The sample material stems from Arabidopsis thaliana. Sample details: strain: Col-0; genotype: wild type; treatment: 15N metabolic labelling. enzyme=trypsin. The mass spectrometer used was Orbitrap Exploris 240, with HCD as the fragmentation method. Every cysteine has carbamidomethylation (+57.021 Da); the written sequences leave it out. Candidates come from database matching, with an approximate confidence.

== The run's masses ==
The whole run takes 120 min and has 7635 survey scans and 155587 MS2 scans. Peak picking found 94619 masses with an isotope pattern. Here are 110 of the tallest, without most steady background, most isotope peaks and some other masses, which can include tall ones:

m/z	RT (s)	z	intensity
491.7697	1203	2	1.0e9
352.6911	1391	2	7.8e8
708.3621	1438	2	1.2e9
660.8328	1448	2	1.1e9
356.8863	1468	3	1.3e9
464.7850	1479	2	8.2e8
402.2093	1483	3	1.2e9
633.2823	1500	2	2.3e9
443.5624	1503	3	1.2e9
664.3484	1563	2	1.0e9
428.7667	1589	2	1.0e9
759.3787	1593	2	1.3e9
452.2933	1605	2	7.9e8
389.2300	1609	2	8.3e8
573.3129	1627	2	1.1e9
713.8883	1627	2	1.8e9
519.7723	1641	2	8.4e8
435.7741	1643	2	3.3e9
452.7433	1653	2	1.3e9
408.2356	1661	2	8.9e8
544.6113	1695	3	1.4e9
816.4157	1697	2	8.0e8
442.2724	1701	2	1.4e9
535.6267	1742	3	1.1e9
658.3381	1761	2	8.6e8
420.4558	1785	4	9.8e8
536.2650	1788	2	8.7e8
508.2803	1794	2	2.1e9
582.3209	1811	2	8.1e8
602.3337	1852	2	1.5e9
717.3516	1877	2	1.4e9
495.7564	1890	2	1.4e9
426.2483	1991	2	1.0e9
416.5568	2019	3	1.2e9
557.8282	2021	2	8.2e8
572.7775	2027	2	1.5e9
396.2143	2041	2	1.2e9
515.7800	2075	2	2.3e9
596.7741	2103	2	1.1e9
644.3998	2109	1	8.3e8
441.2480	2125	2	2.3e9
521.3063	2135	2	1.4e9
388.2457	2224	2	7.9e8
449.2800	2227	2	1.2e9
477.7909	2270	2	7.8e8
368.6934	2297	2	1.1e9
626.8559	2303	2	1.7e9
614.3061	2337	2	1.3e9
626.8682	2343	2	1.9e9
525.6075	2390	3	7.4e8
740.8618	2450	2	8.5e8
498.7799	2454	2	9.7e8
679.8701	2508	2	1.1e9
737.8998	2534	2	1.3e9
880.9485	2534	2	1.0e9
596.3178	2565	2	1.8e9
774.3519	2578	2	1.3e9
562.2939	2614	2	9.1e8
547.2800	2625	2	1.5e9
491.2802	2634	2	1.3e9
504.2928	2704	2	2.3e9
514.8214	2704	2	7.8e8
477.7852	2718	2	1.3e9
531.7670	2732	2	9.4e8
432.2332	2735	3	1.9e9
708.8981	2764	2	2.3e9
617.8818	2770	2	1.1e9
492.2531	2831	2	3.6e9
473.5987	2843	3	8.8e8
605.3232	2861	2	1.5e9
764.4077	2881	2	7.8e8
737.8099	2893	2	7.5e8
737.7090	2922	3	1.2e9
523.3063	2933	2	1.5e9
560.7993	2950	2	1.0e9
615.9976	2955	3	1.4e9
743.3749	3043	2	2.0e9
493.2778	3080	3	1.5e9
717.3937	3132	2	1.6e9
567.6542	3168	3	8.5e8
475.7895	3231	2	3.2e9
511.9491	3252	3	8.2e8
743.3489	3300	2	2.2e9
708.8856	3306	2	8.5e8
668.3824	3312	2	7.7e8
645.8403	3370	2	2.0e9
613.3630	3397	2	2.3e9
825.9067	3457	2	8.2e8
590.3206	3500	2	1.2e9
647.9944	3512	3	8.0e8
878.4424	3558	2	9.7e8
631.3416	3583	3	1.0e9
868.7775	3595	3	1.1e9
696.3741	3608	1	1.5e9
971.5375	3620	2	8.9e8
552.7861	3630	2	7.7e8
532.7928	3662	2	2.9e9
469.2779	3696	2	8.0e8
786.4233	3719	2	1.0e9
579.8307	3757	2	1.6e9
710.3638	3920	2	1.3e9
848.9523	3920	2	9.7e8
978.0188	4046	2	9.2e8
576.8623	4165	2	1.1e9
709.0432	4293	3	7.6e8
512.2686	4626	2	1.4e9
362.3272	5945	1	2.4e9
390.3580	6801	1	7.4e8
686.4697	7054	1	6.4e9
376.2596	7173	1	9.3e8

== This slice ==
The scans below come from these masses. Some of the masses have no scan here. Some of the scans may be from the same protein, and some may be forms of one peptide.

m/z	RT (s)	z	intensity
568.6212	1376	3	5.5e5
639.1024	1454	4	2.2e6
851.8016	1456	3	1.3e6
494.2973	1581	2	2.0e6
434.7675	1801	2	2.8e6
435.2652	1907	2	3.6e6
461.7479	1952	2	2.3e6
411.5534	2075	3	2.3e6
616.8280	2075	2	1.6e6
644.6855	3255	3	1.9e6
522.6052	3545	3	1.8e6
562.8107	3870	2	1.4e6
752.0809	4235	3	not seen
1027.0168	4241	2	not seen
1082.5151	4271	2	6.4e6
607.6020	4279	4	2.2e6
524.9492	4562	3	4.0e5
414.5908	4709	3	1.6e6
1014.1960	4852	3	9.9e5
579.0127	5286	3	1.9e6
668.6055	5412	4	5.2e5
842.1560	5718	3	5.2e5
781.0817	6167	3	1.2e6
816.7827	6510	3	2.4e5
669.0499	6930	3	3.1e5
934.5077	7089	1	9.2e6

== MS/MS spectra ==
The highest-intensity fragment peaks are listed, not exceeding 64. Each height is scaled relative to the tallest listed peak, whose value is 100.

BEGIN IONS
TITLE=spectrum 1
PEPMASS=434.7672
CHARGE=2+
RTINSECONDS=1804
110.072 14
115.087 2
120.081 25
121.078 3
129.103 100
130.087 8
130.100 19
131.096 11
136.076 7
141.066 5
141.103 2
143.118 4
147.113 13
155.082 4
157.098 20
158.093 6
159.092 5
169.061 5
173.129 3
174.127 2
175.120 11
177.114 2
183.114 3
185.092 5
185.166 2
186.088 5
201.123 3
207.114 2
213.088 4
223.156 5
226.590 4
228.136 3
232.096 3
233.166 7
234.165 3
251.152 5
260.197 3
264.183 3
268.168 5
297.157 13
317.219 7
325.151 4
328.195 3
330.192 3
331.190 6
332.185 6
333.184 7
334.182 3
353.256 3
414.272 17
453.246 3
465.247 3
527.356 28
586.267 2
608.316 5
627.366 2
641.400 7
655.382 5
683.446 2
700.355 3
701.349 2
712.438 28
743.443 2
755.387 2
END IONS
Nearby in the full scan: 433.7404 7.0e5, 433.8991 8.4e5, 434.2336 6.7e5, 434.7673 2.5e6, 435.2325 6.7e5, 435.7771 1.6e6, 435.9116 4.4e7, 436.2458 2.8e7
What each peak is: 129.103 a2 | 130.087 y1-NH3 | 147.113 y1 | 157.098 b2 | 158.093 internal AN-CO | 186.088 internal AN | 228.136 b3 | 260.197 y2 | 264.183 y5^2 | 268.168 internal PLG | 317.219 y3 | 325.151 b4-NH3 | 527.356 y5 | 641.400 y6 | 712.438 y7
Suggested sequence: GVANPLGIK
Match confidence: 0.99
Other contenders: n/a

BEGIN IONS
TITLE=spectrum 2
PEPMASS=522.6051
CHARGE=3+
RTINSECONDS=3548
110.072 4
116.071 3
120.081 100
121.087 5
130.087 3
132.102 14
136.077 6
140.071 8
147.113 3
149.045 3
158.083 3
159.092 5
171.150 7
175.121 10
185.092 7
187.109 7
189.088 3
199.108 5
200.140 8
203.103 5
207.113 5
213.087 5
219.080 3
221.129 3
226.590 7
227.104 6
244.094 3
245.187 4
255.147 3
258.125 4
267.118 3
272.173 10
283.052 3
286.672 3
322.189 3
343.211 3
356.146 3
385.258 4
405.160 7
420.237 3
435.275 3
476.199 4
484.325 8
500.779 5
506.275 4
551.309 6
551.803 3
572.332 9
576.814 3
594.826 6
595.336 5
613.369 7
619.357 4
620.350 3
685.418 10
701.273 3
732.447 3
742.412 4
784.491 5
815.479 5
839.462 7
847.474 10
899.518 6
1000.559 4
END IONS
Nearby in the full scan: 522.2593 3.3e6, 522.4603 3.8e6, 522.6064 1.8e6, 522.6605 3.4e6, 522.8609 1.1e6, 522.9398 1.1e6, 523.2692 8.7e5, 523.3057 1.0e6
What each peak is: 110.072 imm H | 120.081 imm F | 175.121 y1 | 189.088 internal ST | 203.103 a2 | 213.087 b2-H2O | 286.672 y4^2 | 322.189 y2 | 343.211 y5^2 | 435.275 y3 | 500.779 y8^2 | 551.309 y9^2 | 572.332 y4 | 594.826 y10^2 | 685.418 y5 | 784.491 y6 | 899.518 y7 | 1000.559 y8
Suggested sequence: ETFSTTDVLHIFR
Match confidence: 0.99
Other contenders: n/a
Another precursor seems to contribute: VVDLLAPYR/2 at m/z 523.31, with 506.275 y4 | 619.357 y5 | 732.447 y6 | 847.474 y7

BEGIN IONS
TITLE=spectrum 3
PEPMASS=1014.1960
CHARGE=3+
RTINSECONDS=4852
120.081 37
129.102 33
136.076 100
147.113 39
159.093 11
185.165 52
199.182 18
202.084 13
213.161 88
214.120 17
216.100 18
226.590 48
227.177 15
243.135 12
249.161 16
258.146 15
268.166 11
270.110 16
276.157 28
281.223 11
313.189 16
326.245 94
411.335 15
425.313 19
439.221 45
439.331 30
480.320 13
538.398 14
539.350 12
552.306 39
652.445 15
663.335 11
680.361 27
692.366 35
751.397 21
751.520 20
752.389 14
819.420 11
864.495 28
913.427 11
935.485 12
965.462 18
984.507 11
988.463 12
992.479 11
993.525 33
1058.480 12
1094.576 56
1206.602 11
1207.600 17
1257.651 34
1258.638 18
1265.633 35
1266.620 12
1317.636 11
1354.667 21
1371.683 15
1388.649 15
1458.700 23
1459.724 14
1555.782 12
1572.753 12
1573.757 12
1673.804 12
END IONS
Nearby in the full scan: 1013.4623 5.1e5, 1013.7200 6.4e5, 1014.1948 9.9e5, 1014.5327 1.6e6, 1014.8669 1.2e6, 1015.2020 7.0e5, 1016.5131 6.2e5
What each peak is: 129.102 y1-H2O | 136.076 imm Y | 147.113 y1 | 185.165 a2 | 199.182 internal LL-CO | 202.084 internal NS | 213.161 b2 | 214.120 internal VN | 216.100 internal SQ | 227.177 internal LL | 243.135 internal EL | 258.146 y2-H2O | 276.157 y2 | 313.189 internal VNV | 326.245 b3 | 411.335 a4 | 439.221 y3 | 439.331 b4 | 538.398 b5 | 552.306 y4 | 652.445 b6 | 663.335 y5-NH3 | 680.361 y5 | 751.397 y6 | 751.520 b7 | 864.495 y7 | 993.525 y8 | 1094.576 y9 | 1257.651 y10 | 1354.667 y11-NH3 | 1371.683 y11 | 1458.700 y12 | 1572.753 y13 | 1573.757 y13 isotope | 1673.804 y14
Suggested sequence: VLLIVNVASQCGLTNSNYTELAQLYEK
Match confidence: 0.99
Other contenders: n/a

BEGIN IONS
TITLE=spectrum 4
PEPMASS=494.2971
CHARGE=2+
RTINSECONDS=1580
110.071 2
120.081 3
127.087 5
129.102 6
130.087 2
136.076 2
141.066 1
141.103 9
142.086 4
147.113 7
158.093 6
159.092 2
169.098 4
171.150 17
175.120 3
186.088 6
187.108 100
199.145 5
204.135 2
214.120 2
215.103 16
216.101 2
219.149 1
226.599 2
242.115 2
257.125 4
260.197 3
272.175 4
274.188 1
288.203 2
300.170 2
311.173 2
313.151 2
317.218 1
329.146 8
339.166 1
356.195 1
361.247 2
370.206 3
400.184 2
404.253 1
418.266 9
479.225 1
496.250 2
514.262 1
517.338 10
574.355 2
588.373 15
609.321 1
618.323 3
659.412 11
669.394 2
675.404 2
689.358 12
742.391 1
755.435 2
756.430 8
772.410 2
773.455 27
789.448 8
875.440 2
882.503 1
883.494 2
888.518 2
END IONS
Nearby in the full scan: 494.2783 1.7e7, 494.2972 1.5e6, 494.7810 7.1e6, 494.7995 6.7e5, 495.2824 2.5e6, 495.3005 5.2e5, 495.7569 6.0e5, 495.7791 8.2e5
What each peak is: 129.102 y1-H2O | 130.087 y1-NH3 | 147.113 y1 | 171.150 a2 | 187.108 y2-NH3 | 199.145 b2 | 204.135 y2 | 214.120 internal VN | 317.218 y3 | 404.253 y4 | 517.338 y5 | 574.355 y6 | 675.404 y7 | 789.448 y8 | 888.518 y9
Suggested sequence: VVNTGLSIGK
Match confidence: 0.99
Other contenders: n/a

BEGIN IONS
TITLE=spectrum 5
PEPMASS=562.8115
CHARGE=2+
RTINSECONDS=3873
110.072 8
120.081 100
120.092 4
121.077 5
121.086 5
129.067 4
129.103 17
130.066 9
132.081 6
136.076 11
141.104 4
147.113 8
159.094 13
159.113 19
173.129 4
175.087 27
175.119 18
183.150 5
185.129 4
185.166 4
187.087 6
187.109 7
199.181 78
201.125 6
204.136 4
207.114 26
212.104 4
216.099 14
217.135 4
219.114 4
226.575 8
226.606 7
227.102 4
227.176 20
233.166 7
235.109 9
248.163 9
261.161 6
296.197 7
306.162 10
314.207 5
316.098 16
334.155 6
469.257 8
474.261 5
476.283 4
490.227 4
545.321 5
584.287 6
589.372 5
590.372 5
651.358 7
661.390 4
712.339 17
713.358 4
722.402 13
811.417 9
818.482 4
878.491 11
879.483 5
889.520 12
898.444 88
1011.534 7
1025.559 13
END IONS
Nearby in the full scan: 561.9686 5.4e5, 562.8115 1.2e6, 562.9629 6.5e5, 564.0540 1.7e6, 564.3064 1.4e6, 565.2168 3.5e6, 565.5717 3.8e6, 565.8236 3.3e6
What each peak is: 120.081 imm F | 121.086 imm F isotope | 159.113 internal SV-CO | 173.129 internal IS-CO | 175.119 y1 | 187.109 internal SV | 199.181 a2 | 201.125 internal IS | 227.176 b2 | 296.197 b3-H2O | 314.207 b3 | 469.257 y3 | 584.287 y4 | 712.339 y5 | 811.417 y6 | 898.444 y7 | 1011.534 y8
Suggested sequence: LISVQDFFR
Match confidence: 0.99
Other contenders: n/a

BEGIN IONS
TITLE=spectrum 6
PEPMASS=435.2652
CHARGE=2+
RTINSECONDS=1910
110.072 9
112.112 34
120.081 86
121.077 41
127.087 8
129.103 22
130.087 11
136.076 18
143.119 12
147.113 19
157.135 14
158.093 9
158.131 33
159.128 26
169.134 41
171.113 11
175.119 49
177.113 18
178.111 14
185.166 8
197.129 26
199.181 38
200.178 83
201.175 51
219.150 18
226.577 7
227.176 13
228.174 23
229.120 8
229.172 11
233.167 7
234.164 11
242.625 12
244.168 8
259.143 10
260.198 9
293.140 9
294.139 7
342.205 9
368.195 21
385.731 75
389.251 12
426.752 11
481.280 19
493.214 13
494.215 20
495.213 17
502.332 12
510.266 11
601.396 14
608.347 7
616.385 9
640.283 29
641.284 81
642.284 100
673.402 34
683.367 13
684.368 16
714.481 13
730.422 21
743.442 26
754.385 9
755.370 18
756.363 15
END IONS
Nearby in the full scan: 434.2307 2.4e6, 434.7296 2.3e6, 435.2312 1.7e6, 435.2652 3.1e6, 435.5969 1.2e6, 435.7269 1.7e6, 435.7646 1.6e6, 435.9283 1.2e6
What each peak is: 127.087 a2 | 158.093 y1-NH3 | 175.119 y1 | 259.143 y2-NH3 | 368.195 b4 | 389.251 y3 | 426.752 parent-NH3^2 | 481.280 b5 | 502.332 y4 | 601.396 y5
Suggested sequence: PGNVLLTR
Match confidence: 0.55
Other contenders: something else (confidence 0.45)

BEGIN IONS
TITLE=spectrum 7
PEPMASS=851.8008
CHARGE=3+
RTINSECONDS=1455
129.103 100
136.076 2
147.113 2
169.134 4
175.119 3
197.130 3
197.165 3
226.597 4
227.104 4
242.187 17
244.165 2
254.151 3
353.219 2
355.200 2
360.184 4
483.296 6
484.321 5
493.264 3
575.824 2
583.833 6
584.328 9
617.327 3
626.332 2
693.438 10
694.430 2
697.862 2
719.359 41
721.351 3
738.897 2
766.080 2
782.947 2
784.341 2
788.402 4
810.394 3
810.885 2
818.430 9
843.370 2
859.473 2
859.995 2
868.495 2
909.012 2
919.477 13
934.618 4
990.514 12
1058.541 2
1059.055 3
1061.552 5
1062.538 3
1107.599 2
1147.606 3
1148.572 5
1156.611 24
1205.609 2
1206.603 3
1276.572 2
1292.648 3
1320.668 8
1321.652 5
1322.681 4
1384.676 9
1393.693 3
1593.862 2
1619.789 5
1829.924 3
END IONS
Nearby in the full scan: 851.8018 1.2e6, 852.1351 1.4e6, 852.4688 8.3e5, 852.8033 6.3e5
What each peak is: 129.103 y1-H2O | 147.113 y1 | 169.134 internal PV-CO | 197.130 internal PV | 227.104 internal PE | 242.187 b2 | 254.151 internal PVG | 355.200 internal PVGT | 360.184 y7^2 | 483.296 internal PVGTK | 493.264 y5 | 719.359 y7 | 810.394 y17^2 | 818.430 y8 | 859.473 b18-H2O^2 | 868.495 b18^2 | 909.012 b19-H2O^2 | 919.477 y9 | 934.618 b9 | 990.514 y10 | 1058.541 y22^2 | 1061.552 y11 | 1147.606 y24-H2O^2 | 1148.572 y12 | 1156.611 y24^2 | 1205.609 y13 | 1206.603 y13 isotope | 1292.648 y14 | 1393.693 y15 | 1619.789 y17 | 1829.924 y19
Suggested sequence: LKPVGTKPIPETSGSAATVPESSTAK
Match confidence: 0.99
Other contenders: n/a

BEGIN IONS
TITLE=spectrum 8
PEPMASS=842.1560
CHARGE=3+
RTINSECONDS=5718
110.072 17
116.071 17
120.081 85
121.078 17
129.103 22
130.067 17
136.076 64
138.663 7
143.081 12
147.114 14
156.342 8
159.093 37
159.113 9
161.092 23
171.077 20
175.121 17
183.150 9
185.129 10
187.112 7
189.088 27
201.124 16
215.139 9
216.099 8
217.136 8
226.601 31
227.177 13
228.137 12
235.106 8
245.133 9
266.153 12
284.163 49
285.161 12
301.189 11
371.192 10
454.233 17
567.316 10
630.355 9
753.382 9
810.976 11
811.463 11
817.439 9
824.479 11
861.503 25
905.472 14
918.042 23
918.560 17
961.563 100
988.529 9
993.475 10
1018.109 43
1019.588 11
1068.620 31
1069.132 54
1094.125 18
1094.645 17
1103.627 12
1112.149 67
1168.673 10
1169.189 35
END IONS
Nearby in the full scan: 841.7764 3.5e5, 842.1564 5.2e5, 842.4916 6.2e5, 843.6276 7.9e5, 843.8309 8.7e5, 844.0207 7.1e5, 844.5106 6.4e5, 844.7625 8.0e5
What each peak is: 161.092 a2 | 171.077 b2-H2O | 175.121 y1 | 189.088 b2 | 284.163 b3-H2O | 371.192 b4-H2O | 810.976 y14^2 | 861.503 y15^2 | 918.042 y16^2 | 961.563 y17^2 | 1018.109 y18^2 | 1068.620 y19^2 | 1103.627 y20-NH3^2 | 1112.149 y20^2 | 1168.673 y21^2
Suggested sequence: STLSTISLTELIELLPQLGRPSR
Match confidence: 0.90
Other contenders: n/a

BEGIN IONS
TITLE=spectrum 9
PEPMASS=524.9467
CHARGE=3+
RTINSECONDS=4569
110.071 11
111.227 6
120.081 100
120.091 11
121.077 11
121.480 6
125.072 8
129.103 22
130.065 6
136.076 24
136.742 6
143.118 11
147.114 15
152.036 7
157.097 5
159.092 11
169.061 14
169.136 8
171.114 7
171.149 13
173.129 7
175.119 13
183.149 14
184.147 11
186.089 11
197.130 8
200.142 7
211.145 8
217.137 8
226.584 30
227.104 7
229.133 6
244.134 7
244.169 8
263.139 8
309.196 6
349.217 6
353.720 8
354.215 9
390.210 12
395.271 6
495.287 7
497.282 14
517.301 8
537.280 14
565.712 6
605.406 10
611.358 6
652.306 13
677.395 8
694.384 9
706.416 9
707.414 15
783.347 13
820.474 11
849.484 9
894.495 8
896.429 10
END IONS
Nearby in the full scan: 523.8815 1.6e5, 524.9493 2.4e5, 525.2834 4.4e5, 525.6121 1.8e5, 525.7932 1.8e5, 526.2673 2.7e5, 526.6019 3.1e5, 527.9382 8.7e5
What each peak is: 120.081 imm F | 169.061 b2-NH3 | 175.119 y1 | 186.089 b2 | 229.133 y2-NH3 | 390.210 y4 | 537.280 y5 | 605.406 internal PPLAIL | 652.306 y6 | 677.395 b7 | 694.384 y13^2 | 783.347 y7 | 896.429 y8
Suggested sequence: GQPPLAILMDFGSAR
Match confidence: 0.99
Other contenders: n/a

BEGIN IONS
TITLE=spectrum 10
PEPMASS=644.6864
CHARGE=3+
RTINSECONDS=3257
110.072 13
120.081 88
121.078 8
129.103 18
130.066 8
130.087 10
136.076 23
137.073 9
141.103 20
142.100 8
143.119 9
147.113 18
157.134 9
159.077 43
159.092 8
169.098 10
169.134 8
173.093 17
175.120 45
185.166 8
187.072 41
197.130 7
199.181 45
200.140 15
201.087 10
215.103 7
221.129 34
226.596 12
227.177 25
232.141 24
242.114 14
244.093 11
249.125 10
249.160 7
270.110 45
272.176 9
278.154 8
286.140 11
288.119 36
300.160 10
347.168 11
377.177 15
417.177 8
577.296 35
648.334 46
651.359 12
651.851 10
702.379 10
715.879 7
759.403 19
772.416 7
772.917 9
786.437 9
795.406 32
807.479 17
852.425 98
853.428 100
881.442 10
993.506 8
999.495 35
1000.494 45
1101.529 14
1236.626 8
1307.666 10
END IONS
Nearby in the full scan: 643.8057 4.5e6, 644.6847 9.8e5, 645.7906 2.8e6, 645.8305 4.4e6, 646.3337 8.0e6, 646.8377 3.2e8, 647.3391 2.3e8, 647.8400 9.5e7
What each peak is: 110.072 imm H | 129.103 y1-H2O | 130.087 y1-NH3 | 147.113 y1 | 199.181 a2 | 227.177 b2 | 244.093 internal ADG | 286.140 internal VDA | 300.160 internal DAI | 702.379 y14-NH3^2 | 715.879 b15^2 | 772.416 b16^2 | 772.917 b16^2 isotope | 795.406 y16-NH3^2 | 807.479 y7 | 1236.626 y12 | 1307.666 y13
Suggested sequence: LLVDAIADGGAEPAHLEIK
Match confidence: 0.90
Other contenders: n/a
Another precursor seems to contribute: DATFGFASLSDR/2 at m/z 643.81, with 175.120 y1 | 187.072 b2 | 288.119 b3 | 377.177 y3 | 577.296 y5 | 648.334 y6 | 852.425 y8 | 999.495 y9

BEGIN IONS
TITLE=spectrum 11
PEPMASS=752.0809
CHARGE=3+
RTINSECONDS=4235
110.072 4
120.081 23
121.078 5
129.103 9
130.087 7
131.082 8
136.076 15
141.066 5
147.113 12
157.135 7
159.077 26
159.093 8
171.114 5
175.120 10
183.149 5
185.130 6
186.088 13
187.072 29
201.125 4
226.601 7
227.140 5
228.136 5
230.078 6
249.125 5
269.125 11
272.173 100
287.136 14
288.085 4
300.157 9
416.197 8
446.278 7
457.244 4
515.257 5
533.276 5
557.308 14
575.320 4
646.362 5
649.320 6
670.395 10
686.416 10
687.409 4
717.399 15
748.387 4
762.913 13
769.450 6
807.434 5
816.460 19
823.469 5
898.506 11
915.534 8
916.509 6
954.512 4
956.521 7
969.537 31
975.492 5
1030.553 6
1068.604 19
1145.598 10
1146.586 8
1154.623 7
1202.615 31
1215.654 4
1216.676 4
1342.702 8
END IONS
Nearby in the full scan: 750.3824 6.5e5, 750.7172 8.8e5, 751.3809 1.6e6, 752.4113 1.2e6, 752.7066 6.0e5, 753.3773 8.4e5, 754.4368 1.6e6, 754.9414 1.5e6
What each peak is: 110.072 imm H | 129.103 y1-H2O | 130.087 y1-NH3 | 131.082 a2 | 141.066 b2-H2O | 147.113 y1 | 159.077 b2 | 457.244 b6 | 686.416 y6 | 807.434 y15^2 | 823.469 y7 | 954.512 y8 | 956.521 y19^2 | 1154.623 y10 | 1342.702 y12
Suggested sequence: SALAGGLASALSTSLMHPIDTIK
Match confidence: 0.90
Other contenders: n/a

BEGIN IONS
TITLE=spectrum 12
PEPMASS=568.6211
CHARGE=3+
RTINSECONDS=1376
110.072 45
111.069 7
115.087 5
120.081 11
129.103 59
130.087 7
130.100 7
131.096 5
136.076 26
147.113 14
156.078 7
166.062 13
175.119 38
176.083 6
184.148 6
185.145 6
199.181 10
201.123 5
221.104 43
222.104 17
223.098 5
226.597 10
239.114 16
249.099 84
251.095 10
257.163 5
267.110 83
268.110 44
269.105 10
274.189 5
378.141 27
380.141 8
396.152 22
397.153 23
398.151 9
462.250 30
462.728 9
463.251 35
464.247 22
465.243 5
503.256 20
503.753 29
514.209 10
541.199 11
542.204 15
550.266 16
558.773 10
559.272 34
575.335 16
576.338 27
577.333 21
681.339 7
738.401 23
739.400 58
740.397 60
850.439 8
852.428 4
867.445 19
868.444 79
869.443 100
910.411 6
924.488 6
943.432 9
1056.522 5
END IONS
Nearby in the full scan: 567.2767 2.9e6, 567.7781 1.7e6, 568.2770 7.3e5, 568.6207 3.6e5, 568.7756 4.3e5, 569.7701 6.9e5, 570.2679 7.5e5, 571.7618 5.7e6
What each peak is: 110.072 imm H | 129.103 y1-H2O | 130.087 y1-NH3 | 136.076 imm Y | 147.113 y1 | 681.339 y13^2 | 852.428 parent^2 | 943.432 y9 | 1056.522 y10
Suggested sequence: VKDPAHLSADGTYAMK
Match confidence: 0.90
Other contenders: n/a

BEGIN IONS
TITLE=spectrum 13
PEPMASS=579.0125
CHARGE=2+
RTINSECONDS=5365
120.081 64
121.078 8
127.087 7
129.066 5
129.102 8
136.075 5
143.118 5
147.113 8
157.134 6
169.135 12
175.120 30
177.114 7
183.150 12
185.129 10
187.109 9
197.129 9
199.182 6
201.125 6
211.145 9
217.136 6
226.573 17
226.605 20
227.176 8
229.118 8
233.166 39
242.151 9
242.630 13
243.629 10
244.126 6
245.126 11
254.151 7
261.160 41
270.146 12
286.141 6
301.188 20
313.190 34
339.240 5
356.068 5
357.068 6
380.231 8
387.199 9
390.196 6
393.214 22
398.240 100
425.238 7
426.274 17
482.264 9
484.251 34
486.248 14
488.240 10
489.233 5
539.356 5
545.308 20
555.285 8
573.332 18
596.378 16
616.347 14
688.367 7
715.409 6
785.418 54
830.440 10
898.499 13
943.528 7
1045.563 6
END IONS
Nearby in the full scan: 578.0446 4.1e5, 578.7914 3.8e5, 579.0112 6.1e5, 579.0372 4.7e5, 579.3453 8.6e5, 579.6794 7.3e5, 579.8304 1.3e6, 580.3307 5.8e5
What each peak is: no assignments
Suggested sequence: no peptide assigned
Some peaks fit a peptide that may have been co-isolated: IFLPDGLLDR/2 at m/z 579.83, with 175.120 y1 | 261.160 b2 | 573.332 y5 | 688.367 y6 | 785.418 y7 | 898.499 y8 | 1045.563 y9

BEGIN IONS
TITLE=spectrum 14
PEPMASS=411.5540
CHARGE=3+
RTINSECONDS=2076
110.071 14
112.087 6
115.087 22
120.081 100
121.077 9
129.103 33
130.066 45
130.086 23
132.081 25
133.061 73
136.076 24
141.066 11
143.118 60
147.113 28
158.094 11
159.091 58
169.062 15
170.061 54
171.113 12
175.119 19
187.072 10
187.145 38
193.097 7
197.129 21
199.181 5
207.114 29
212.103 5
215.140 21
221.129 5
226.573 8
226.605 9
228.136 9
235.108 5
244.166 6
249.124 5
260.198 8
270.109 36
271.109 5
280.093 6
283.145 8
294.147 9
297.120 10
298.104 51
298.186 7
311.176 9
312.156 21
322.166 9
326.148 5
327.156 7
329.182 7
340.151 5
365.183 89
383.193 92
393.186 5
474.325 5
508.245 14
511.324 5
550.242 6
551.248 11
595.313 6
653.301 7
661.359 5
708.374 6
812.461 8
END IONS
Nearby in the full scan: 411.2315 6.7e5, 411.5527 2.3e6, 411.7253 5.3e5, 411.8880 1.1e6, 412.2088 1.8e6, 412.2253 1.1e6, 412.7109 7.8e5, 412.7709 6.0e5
What each peak is: 110.071 imm H | 120.081 imm F | 129.103 y1-H2O | 130.086 y1-NH3 | 147.113 y1 | 159.091 imm W | 187.145 y3^2 | 260.198 y2 | 326.148 internal SHT | 474.325 y4 | 812.461 y7
Suggested sequence: WSFNSHTILK
Match confidence: 0.99
Other contenders: n/a

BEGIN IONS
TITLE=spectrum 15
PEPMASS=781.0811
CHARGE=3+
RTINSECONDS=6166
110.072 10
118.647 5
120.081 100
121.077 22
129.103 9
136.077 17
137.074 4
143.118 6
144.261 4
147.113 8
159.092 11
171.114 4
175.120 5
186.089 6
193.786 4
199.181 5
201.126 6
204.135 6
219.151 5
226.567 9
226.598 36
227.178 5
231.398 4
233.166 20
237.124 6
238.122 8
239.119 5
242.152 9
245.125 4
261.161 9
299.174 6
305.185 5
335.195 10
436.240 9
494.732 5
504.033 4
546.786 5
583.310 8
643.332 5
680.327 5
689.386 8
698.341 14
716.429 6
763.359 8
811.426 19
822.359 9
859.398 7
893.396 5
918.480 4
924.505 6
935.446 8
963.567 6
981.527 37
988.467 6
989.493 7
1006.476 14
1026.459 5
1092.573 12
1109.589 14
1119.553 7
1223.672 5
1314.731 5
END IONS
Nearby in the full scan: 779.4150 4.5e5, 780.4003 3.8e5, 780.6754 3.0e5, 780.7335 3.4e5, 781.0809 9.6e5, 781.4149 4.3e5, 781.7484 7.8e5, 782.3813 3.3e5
What each peak is: 120.081 imm F | 129.103 y1-H2O | 143.118 internal GI-CO | 147.113 y1 | 159.092 y3-H2O^2 | 171.114 internal GI | 186.089 internal QG | 199.181 internal LL-CO | 227.178 internal LL | 233.166 a2 | 242.152 internal LQ | 261.161 b2 | 299.174 internal LQG | 335.195 y3 | 436.240 y4 | 546.786 y10-NH3^2 | 583.310 y5 | 680.327 y6-H2O | 698.341 y6 | 811.426 y7 | 822.359 b7 | 924.505 y8 | 935.446 b8 | 981.527 y9 | 988.467 b9-H2O | 1006.476 b9 | 1092.573 y10-NH3 | 1109.589 y10 | 1119.553 b10
Suggested sequence: LFSETDEIALLQGIIDFTSTK
Match confidence: 0.99
Other contenders: n/a

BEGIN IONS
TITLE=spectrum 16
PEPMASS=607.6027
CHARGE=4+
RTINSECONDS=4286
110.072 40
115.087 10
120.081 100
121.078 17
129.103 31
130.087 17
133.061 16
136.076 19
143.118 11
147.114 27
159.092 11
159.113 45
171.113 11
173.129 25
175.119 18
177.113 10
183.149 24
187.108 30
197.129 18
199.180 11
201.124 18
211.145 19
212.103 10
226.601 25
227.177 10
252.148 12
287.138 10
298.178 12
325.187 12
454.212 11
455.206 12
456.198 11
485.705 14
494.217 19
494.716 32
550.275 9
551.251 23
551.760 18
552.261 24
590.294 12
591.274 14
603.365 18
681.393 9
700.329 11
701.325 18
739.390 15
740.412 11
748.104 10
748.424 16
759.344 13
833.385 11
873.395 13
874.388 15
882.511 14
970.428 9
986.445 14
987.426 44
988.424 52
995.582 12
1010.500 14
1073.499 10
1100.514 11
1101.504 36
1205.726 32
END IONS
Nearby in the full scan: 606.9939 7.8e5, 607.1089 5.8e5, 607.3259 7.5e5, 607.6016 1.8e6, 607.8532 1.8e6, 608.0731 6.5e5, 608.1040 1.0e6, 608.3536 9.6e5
What each peak is: 110.072 imm H | 120.081 imm F | 129.103 y1-H2O | 130.087 y1-NH3 | 147.114 y1 | 159.113 a2 | 187.108 b2 | 325.187 internal PNL | 603.365 y11^2 | 882.511 y8 | 995.582 y9 | 1205.726 y11
Suggested sequence: VSSLFNHPNLLPLLDHAIISVK
Match confidence: 0.60
Other contenders: something else (confidence 0.40)

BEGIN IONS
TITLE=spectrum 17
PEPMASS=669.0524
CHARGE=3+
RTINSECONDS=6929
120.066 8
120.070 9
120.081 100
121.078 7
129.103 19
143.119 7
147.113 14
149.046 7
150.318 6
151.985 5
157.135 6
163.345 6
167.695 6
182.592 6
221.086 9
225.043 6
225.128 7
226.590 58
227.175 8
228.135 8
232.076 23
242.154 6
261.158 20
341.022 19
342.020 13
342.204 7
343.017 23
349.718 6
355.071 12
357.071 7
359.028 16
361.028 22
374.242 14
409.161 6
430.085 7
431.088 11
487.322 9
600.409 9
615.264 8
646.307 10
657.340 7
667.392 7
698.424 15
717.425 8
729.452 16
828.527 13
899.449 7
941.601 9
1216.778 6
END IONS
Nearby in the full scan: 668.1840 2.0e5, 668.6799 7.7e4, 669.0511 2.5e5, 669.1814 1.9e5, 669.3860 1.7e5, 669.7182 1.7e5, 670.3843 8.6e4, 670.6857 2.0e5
What each peak is: 120.081 imm F | 129.103 y1-H2O | 147.113 y1 | 232.076 b2 | 261.158 y2 | 342.204 internal IVE | 374.242 y3 | 487.322 y4 | 600.409 y5 | 646.307 b6 | 729.452 y6 | 828.527 y7 | 899.449 b9-H2O | 941.601 y8
Suggested sequence: ACMIGLIGTFIVELILNK
Match confidence: 0.99
Other contenders: n/a

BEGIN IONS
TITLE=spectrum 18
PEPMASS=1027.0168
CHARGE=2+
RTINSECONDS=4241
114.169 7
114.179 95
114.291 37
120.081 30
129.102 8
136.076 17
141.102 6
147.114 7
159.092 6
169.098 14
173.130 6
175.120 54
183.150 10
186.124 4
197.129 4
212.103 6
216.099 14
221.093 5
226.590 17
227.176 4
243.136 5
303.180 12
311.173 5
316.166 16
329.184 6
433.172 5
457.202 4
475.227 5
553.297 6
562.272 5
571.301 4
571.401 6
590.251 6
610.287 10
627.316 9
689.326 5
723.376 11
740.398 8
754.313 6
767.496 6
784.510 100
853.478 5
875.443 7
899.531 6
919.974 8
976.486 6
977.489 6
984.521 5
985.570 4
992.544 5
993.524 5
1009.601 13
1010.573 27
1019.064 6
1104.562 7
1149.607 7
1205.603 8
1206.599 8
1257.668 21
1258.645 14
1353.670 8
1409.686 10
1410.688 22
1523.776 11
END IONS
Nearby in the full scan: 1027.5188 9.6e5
What each peak is: 120.081 imm F | 159.092 imm W | 175.120 y1 | 216.099 b2 | 562.272 y4 | 627.316 b6-NH3 | 875.443 y7 | 976.486 y8 | 977.489 y8 isotope | 1104.562 y9 | 1205.603 y10 | 1206.599 y10 isotope | 1409.686 y12
Suggested sequence: SQPAFLGFTQTAEIWNSR
Match confidence: 0.90
Other contenders: n/a

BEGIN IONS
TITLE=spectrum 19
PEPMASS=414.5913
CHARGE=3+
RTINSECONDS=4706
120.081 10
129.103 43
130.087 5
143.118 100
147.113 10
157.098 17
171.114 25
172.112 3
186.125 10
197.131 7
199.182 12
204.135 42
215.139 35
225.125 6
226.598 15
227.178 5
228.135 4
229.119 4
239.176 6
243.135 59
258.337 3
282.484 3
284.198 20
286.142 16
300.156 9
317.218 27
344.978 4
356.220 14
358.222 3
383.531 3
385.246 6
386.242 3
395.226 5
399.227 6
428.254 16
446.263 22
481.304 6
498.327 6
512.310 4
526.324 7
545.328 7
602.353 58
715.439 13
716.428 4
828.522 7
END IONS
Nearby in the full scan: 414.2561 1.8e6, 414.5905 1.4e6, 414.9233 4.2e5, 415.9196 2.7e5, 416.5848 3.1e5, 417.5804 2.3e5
What each peak is: 129.103 y1-H2O | 130.087 y1-NH3 | 143.118 a2 | 147.113 y1 | 157.098 internal GV | 171.114 b2 | 186.125 y2-H2O | 199.182 internal IL-CO | 204.135 y2 | 215.139 internal LE-CO | 225.125 internal LE-H2O | 227.178 internal IL | 229.119 internal VE | 243.135 internal LE | 284.198 b3 | 286.142 internal GVE | 300.156 internal EIG | 317.218 y3 | 356.220 internal ILE | 358.222 y7^2 | 395.226 b4-H2O | 399.227 internal IGVE | 428.254 y4-H2O | 446.263 y4 | 498.327 a5 | 526.324 b5 | 545.328 y5 | 602.353 y6 | 715.439 y7 | 828.522 y8
Suggested sequence: GILELIGVEIGK as its M+1 isotope
Match confidence: 0.99
Other contenders: n/a

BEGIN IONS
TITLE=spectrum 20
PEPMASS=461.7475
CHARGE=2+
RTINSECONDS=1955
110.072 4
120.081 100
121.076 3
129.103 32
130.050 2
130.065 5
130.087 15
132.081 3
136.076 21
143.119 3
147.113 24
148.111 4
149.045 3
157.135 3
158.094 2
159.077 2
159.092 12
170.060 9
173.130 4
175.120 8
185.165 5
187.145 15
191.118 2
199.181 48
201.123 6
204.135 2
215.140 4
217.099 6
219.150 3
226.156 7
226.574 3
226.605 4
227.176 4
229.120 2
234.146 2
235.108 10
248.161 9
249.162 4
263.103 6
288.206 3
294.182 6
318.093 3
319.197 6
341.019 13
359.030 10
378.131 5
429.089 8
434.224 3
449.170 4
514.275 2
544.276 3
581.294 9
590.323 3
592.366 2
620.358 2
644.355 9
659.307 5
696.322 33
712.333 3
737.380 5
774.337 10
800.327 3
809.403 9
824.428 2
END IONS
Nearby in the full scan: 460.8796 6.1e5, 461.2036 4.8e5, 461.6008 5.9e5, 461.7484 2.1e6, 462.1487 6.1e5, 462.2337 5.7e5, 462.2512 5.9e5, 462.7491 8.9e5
What each peak is: 120.081 imm F | 129.103 y1-H2O | 130.087 y1-NH3 | 147.113 y1 | 199.181 a2 | 201.123 internal ID-CO | 227.176 b2 | 229.120 internal ID | 235.108 internal DF-CO | 248.161 y2 | 263.103 internal DF | 319.197 y3 | 378.131 internal DFD | 434.224 y4 | 449.170 internal DFDA | 581.294 y5 | 696.322 y6 | 809.403 y7
Suggested sequence: LIDFDATK
Match confidence: 0.99
Other contenders: n/a

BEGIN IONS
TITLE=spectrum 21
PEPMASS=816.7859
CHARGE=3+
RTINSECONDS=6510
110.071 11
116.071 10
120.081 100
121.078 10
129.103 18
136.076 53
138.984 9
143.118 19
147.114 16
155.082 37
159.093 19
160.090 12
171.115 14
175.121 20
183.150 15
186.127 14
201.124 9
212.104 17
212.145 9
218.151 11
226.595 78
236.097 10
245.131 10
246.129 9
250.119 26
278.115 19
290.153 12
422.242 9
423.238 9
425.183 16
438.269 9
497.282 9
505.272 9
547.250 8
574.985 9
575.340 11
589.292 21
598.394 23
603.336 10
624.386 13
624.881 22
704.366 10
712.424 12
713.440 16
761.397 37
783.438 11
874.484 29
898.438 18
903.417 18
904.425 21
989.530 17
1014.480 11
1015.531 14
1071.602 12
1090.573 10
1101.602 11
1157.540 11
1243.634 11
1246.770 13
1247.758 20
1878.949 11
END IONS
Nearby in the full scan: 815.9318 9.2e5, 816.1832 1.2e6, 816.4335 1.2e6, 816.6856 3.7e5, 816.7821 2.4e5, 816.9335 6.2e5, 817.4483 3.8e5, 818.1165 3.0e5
What each peak is: 120.081 imm F | 136.076 imm Y | 159.093 imm W | 175.121 y1 | 250.119 a2 | 278.115 b2 | 425.183 b3 | 575.340 y4 | 704.366 y5 | 761.397 y6 | 874.484 y7 | 1090.573 b9 | 1101.602 y9
Suggested sequence: NYFPQLTILSVANLLGETIWR
Match confidence: 0.90
Other contenders: n/a

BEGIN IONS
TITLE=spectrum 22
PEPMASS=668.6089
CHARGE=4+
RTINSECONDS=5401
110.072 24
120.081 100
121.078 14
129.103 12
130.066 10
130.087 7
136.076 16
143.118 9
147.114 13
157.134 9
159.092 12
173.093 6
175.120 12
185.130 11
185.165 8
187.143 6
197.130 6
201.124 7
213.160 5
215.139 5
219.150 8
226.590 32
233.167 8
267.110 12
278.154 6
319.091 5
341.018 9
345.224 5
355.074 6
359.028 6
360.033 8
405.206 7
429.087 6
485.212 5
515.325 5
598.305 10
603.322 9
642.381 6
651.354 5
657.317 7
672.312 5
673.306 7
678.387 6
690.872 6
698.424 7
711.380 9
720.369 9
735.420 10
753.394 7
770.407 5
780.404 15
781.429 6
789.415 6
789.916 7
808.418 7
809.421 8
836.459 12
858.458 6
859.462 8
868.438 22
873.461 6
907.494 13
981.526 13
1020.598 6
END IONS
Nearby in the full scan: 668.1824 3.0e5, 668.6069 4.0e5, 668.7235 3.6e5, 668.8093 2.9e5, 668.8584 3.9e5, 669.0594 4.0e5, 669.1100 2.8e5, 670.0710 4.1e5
What each peak is: 110.072 imm H | 120.081 imm F | 129.103 y1-H2O | 130.087 y1-NH3 | 147.114 y1 | 187.143 internal TL-CO | 197.130 internal PV | 215.139 internal TL | 267.110 b2 | 278.154 y2 | 485.212 b4 | 598.305 b5 | 711.380 b6 | 753.394 y6 | 780.404 b14-H2O^2 | 789.415 b14^2 | 789.916 b14^2 isotope | 809.421 y14^2 | 858.458 b7 | 868.438 y7 | 907.494 y16^2 | 981.526 y8
Suggested sequence: HEAFLLFPVHLDGTLLDNFTLMK
Match confidence: 0.99
Other contenders: n/a

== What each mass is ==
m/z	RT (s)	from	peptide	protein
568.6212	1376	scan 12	VKDPAHLSADGTYAMK	non-specific serine/threonine protein kinase (A0A178UQ32)
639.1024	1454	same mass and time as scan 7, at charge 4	LKPVGTKPIPETSGSAATVPESSTAK	GEBPL
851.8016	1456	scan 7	LKPVGTKPIPETSGSAATVPESSTAK	GEBPL
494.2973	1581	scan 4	VVNTGLSIGK	GEBPL
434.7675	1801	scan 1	GVANPLGIK	Phospho-2-dehydro-3-deoxyheptonate aldolase (Q9SK84)
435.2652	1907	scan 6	PGNVLLTR (uncertain)	non-specific serine/threonine protein kinase (A0A178UQ32), if the peptide is right
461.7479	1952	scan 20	LIDFDATK	GEBPL
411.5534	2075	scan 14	WSFNSHTILK	ER membrane protein complex subunit 10 (A0A654EWV8)
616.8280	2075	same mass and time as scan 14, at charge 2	WSFNSHTILK	ER membrane protein complex subunit 10 (A0A654EWV8)
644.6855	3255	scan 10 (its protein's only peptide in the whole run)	LLVDAIADGGAEPAHLEIK	At3g53970 (rests on one peptide)
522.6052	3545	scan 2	ETFSTTDVLHIFR	non-specific serine/threonine protein kinase (A0A178UQ32)
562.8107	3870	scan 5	LISVQDFFR	Putative mitochondrial carrier protein (Q9SJ70)
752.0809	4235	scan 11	SALAGGLASALSTSLMHPIDTIK	Putative mitochondrial carrier protein (Q9SJ70)
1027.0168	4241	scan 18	SQPAFLGFTQTAEIWNSR	OHP1
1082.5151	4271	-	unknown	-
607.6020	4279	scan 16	VSSLFNHPNLLPLLDHAIISVK (uncertain)	non-specific serine/threonine protein kinase (A0A178UQ32), if the peptide is right
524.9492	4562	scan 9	GQPPLAILMDFGSAR	non-specific serine/threonine protein kinase (A0A178UQ32)
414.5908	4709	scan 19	GILELIGVEIGK as its M+1 isotope	OHP1
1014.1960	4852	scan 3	VLLIVNVASQCGLTNSNYTELAQLYEK	GPX6
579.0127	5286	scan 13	unknown	-
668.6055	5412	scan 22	HEAFLLFPVHLDGTLLDNFTLMK	non-specific serine/threonine protein kinase (A0A178UQ32)
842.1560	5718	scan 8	STLSTISLTELIELLPQLGRPSR	Putative mitochondrial carrier protein (Q9SJ70)
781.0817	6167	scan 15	LFSETDEIALLQGIIDFTSTK	GEBPL
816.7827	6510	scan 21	NYFPQLTILSVANLLGETIWR	PRS1 (or a close relative)
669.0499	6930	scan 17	ACMIGLIGTFIVELILNK	OHP1
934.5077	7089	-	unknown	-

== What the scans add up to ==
- Scans 2, 9, 12 and 22: 4 peptides of non-specific serine/threonine protein kinase (At5g08160, A0A178UQ32). These scans cover residues 65-80, 129-151, 155-167 and 200-214 of its 347 residues. Scans 6 and 16 may belong here too.
- Scans 4, 7, 15 and 20: 4 peptides of GLABROUS1 enhancer-binding protein-like (GEBPL, Q9SB42). These scans cover residues 73-98, 144-164, 181-188 and 287-296 of its 368 residues.
- Scans 5, 8 and 11: 3 peptides of Putative mitochondrial carrier protein (At2g35800, Q9SJ70). These scans cover residues 335-357, 365-373 and 544-566 of its 844 residues.
- Scans 17, 18 and 19: 3 peptides of Light-harvesting complex-like protein OHP1, chloroplastic (OHP1, O81208). These scans cover residues 57-104 of its 110 residues.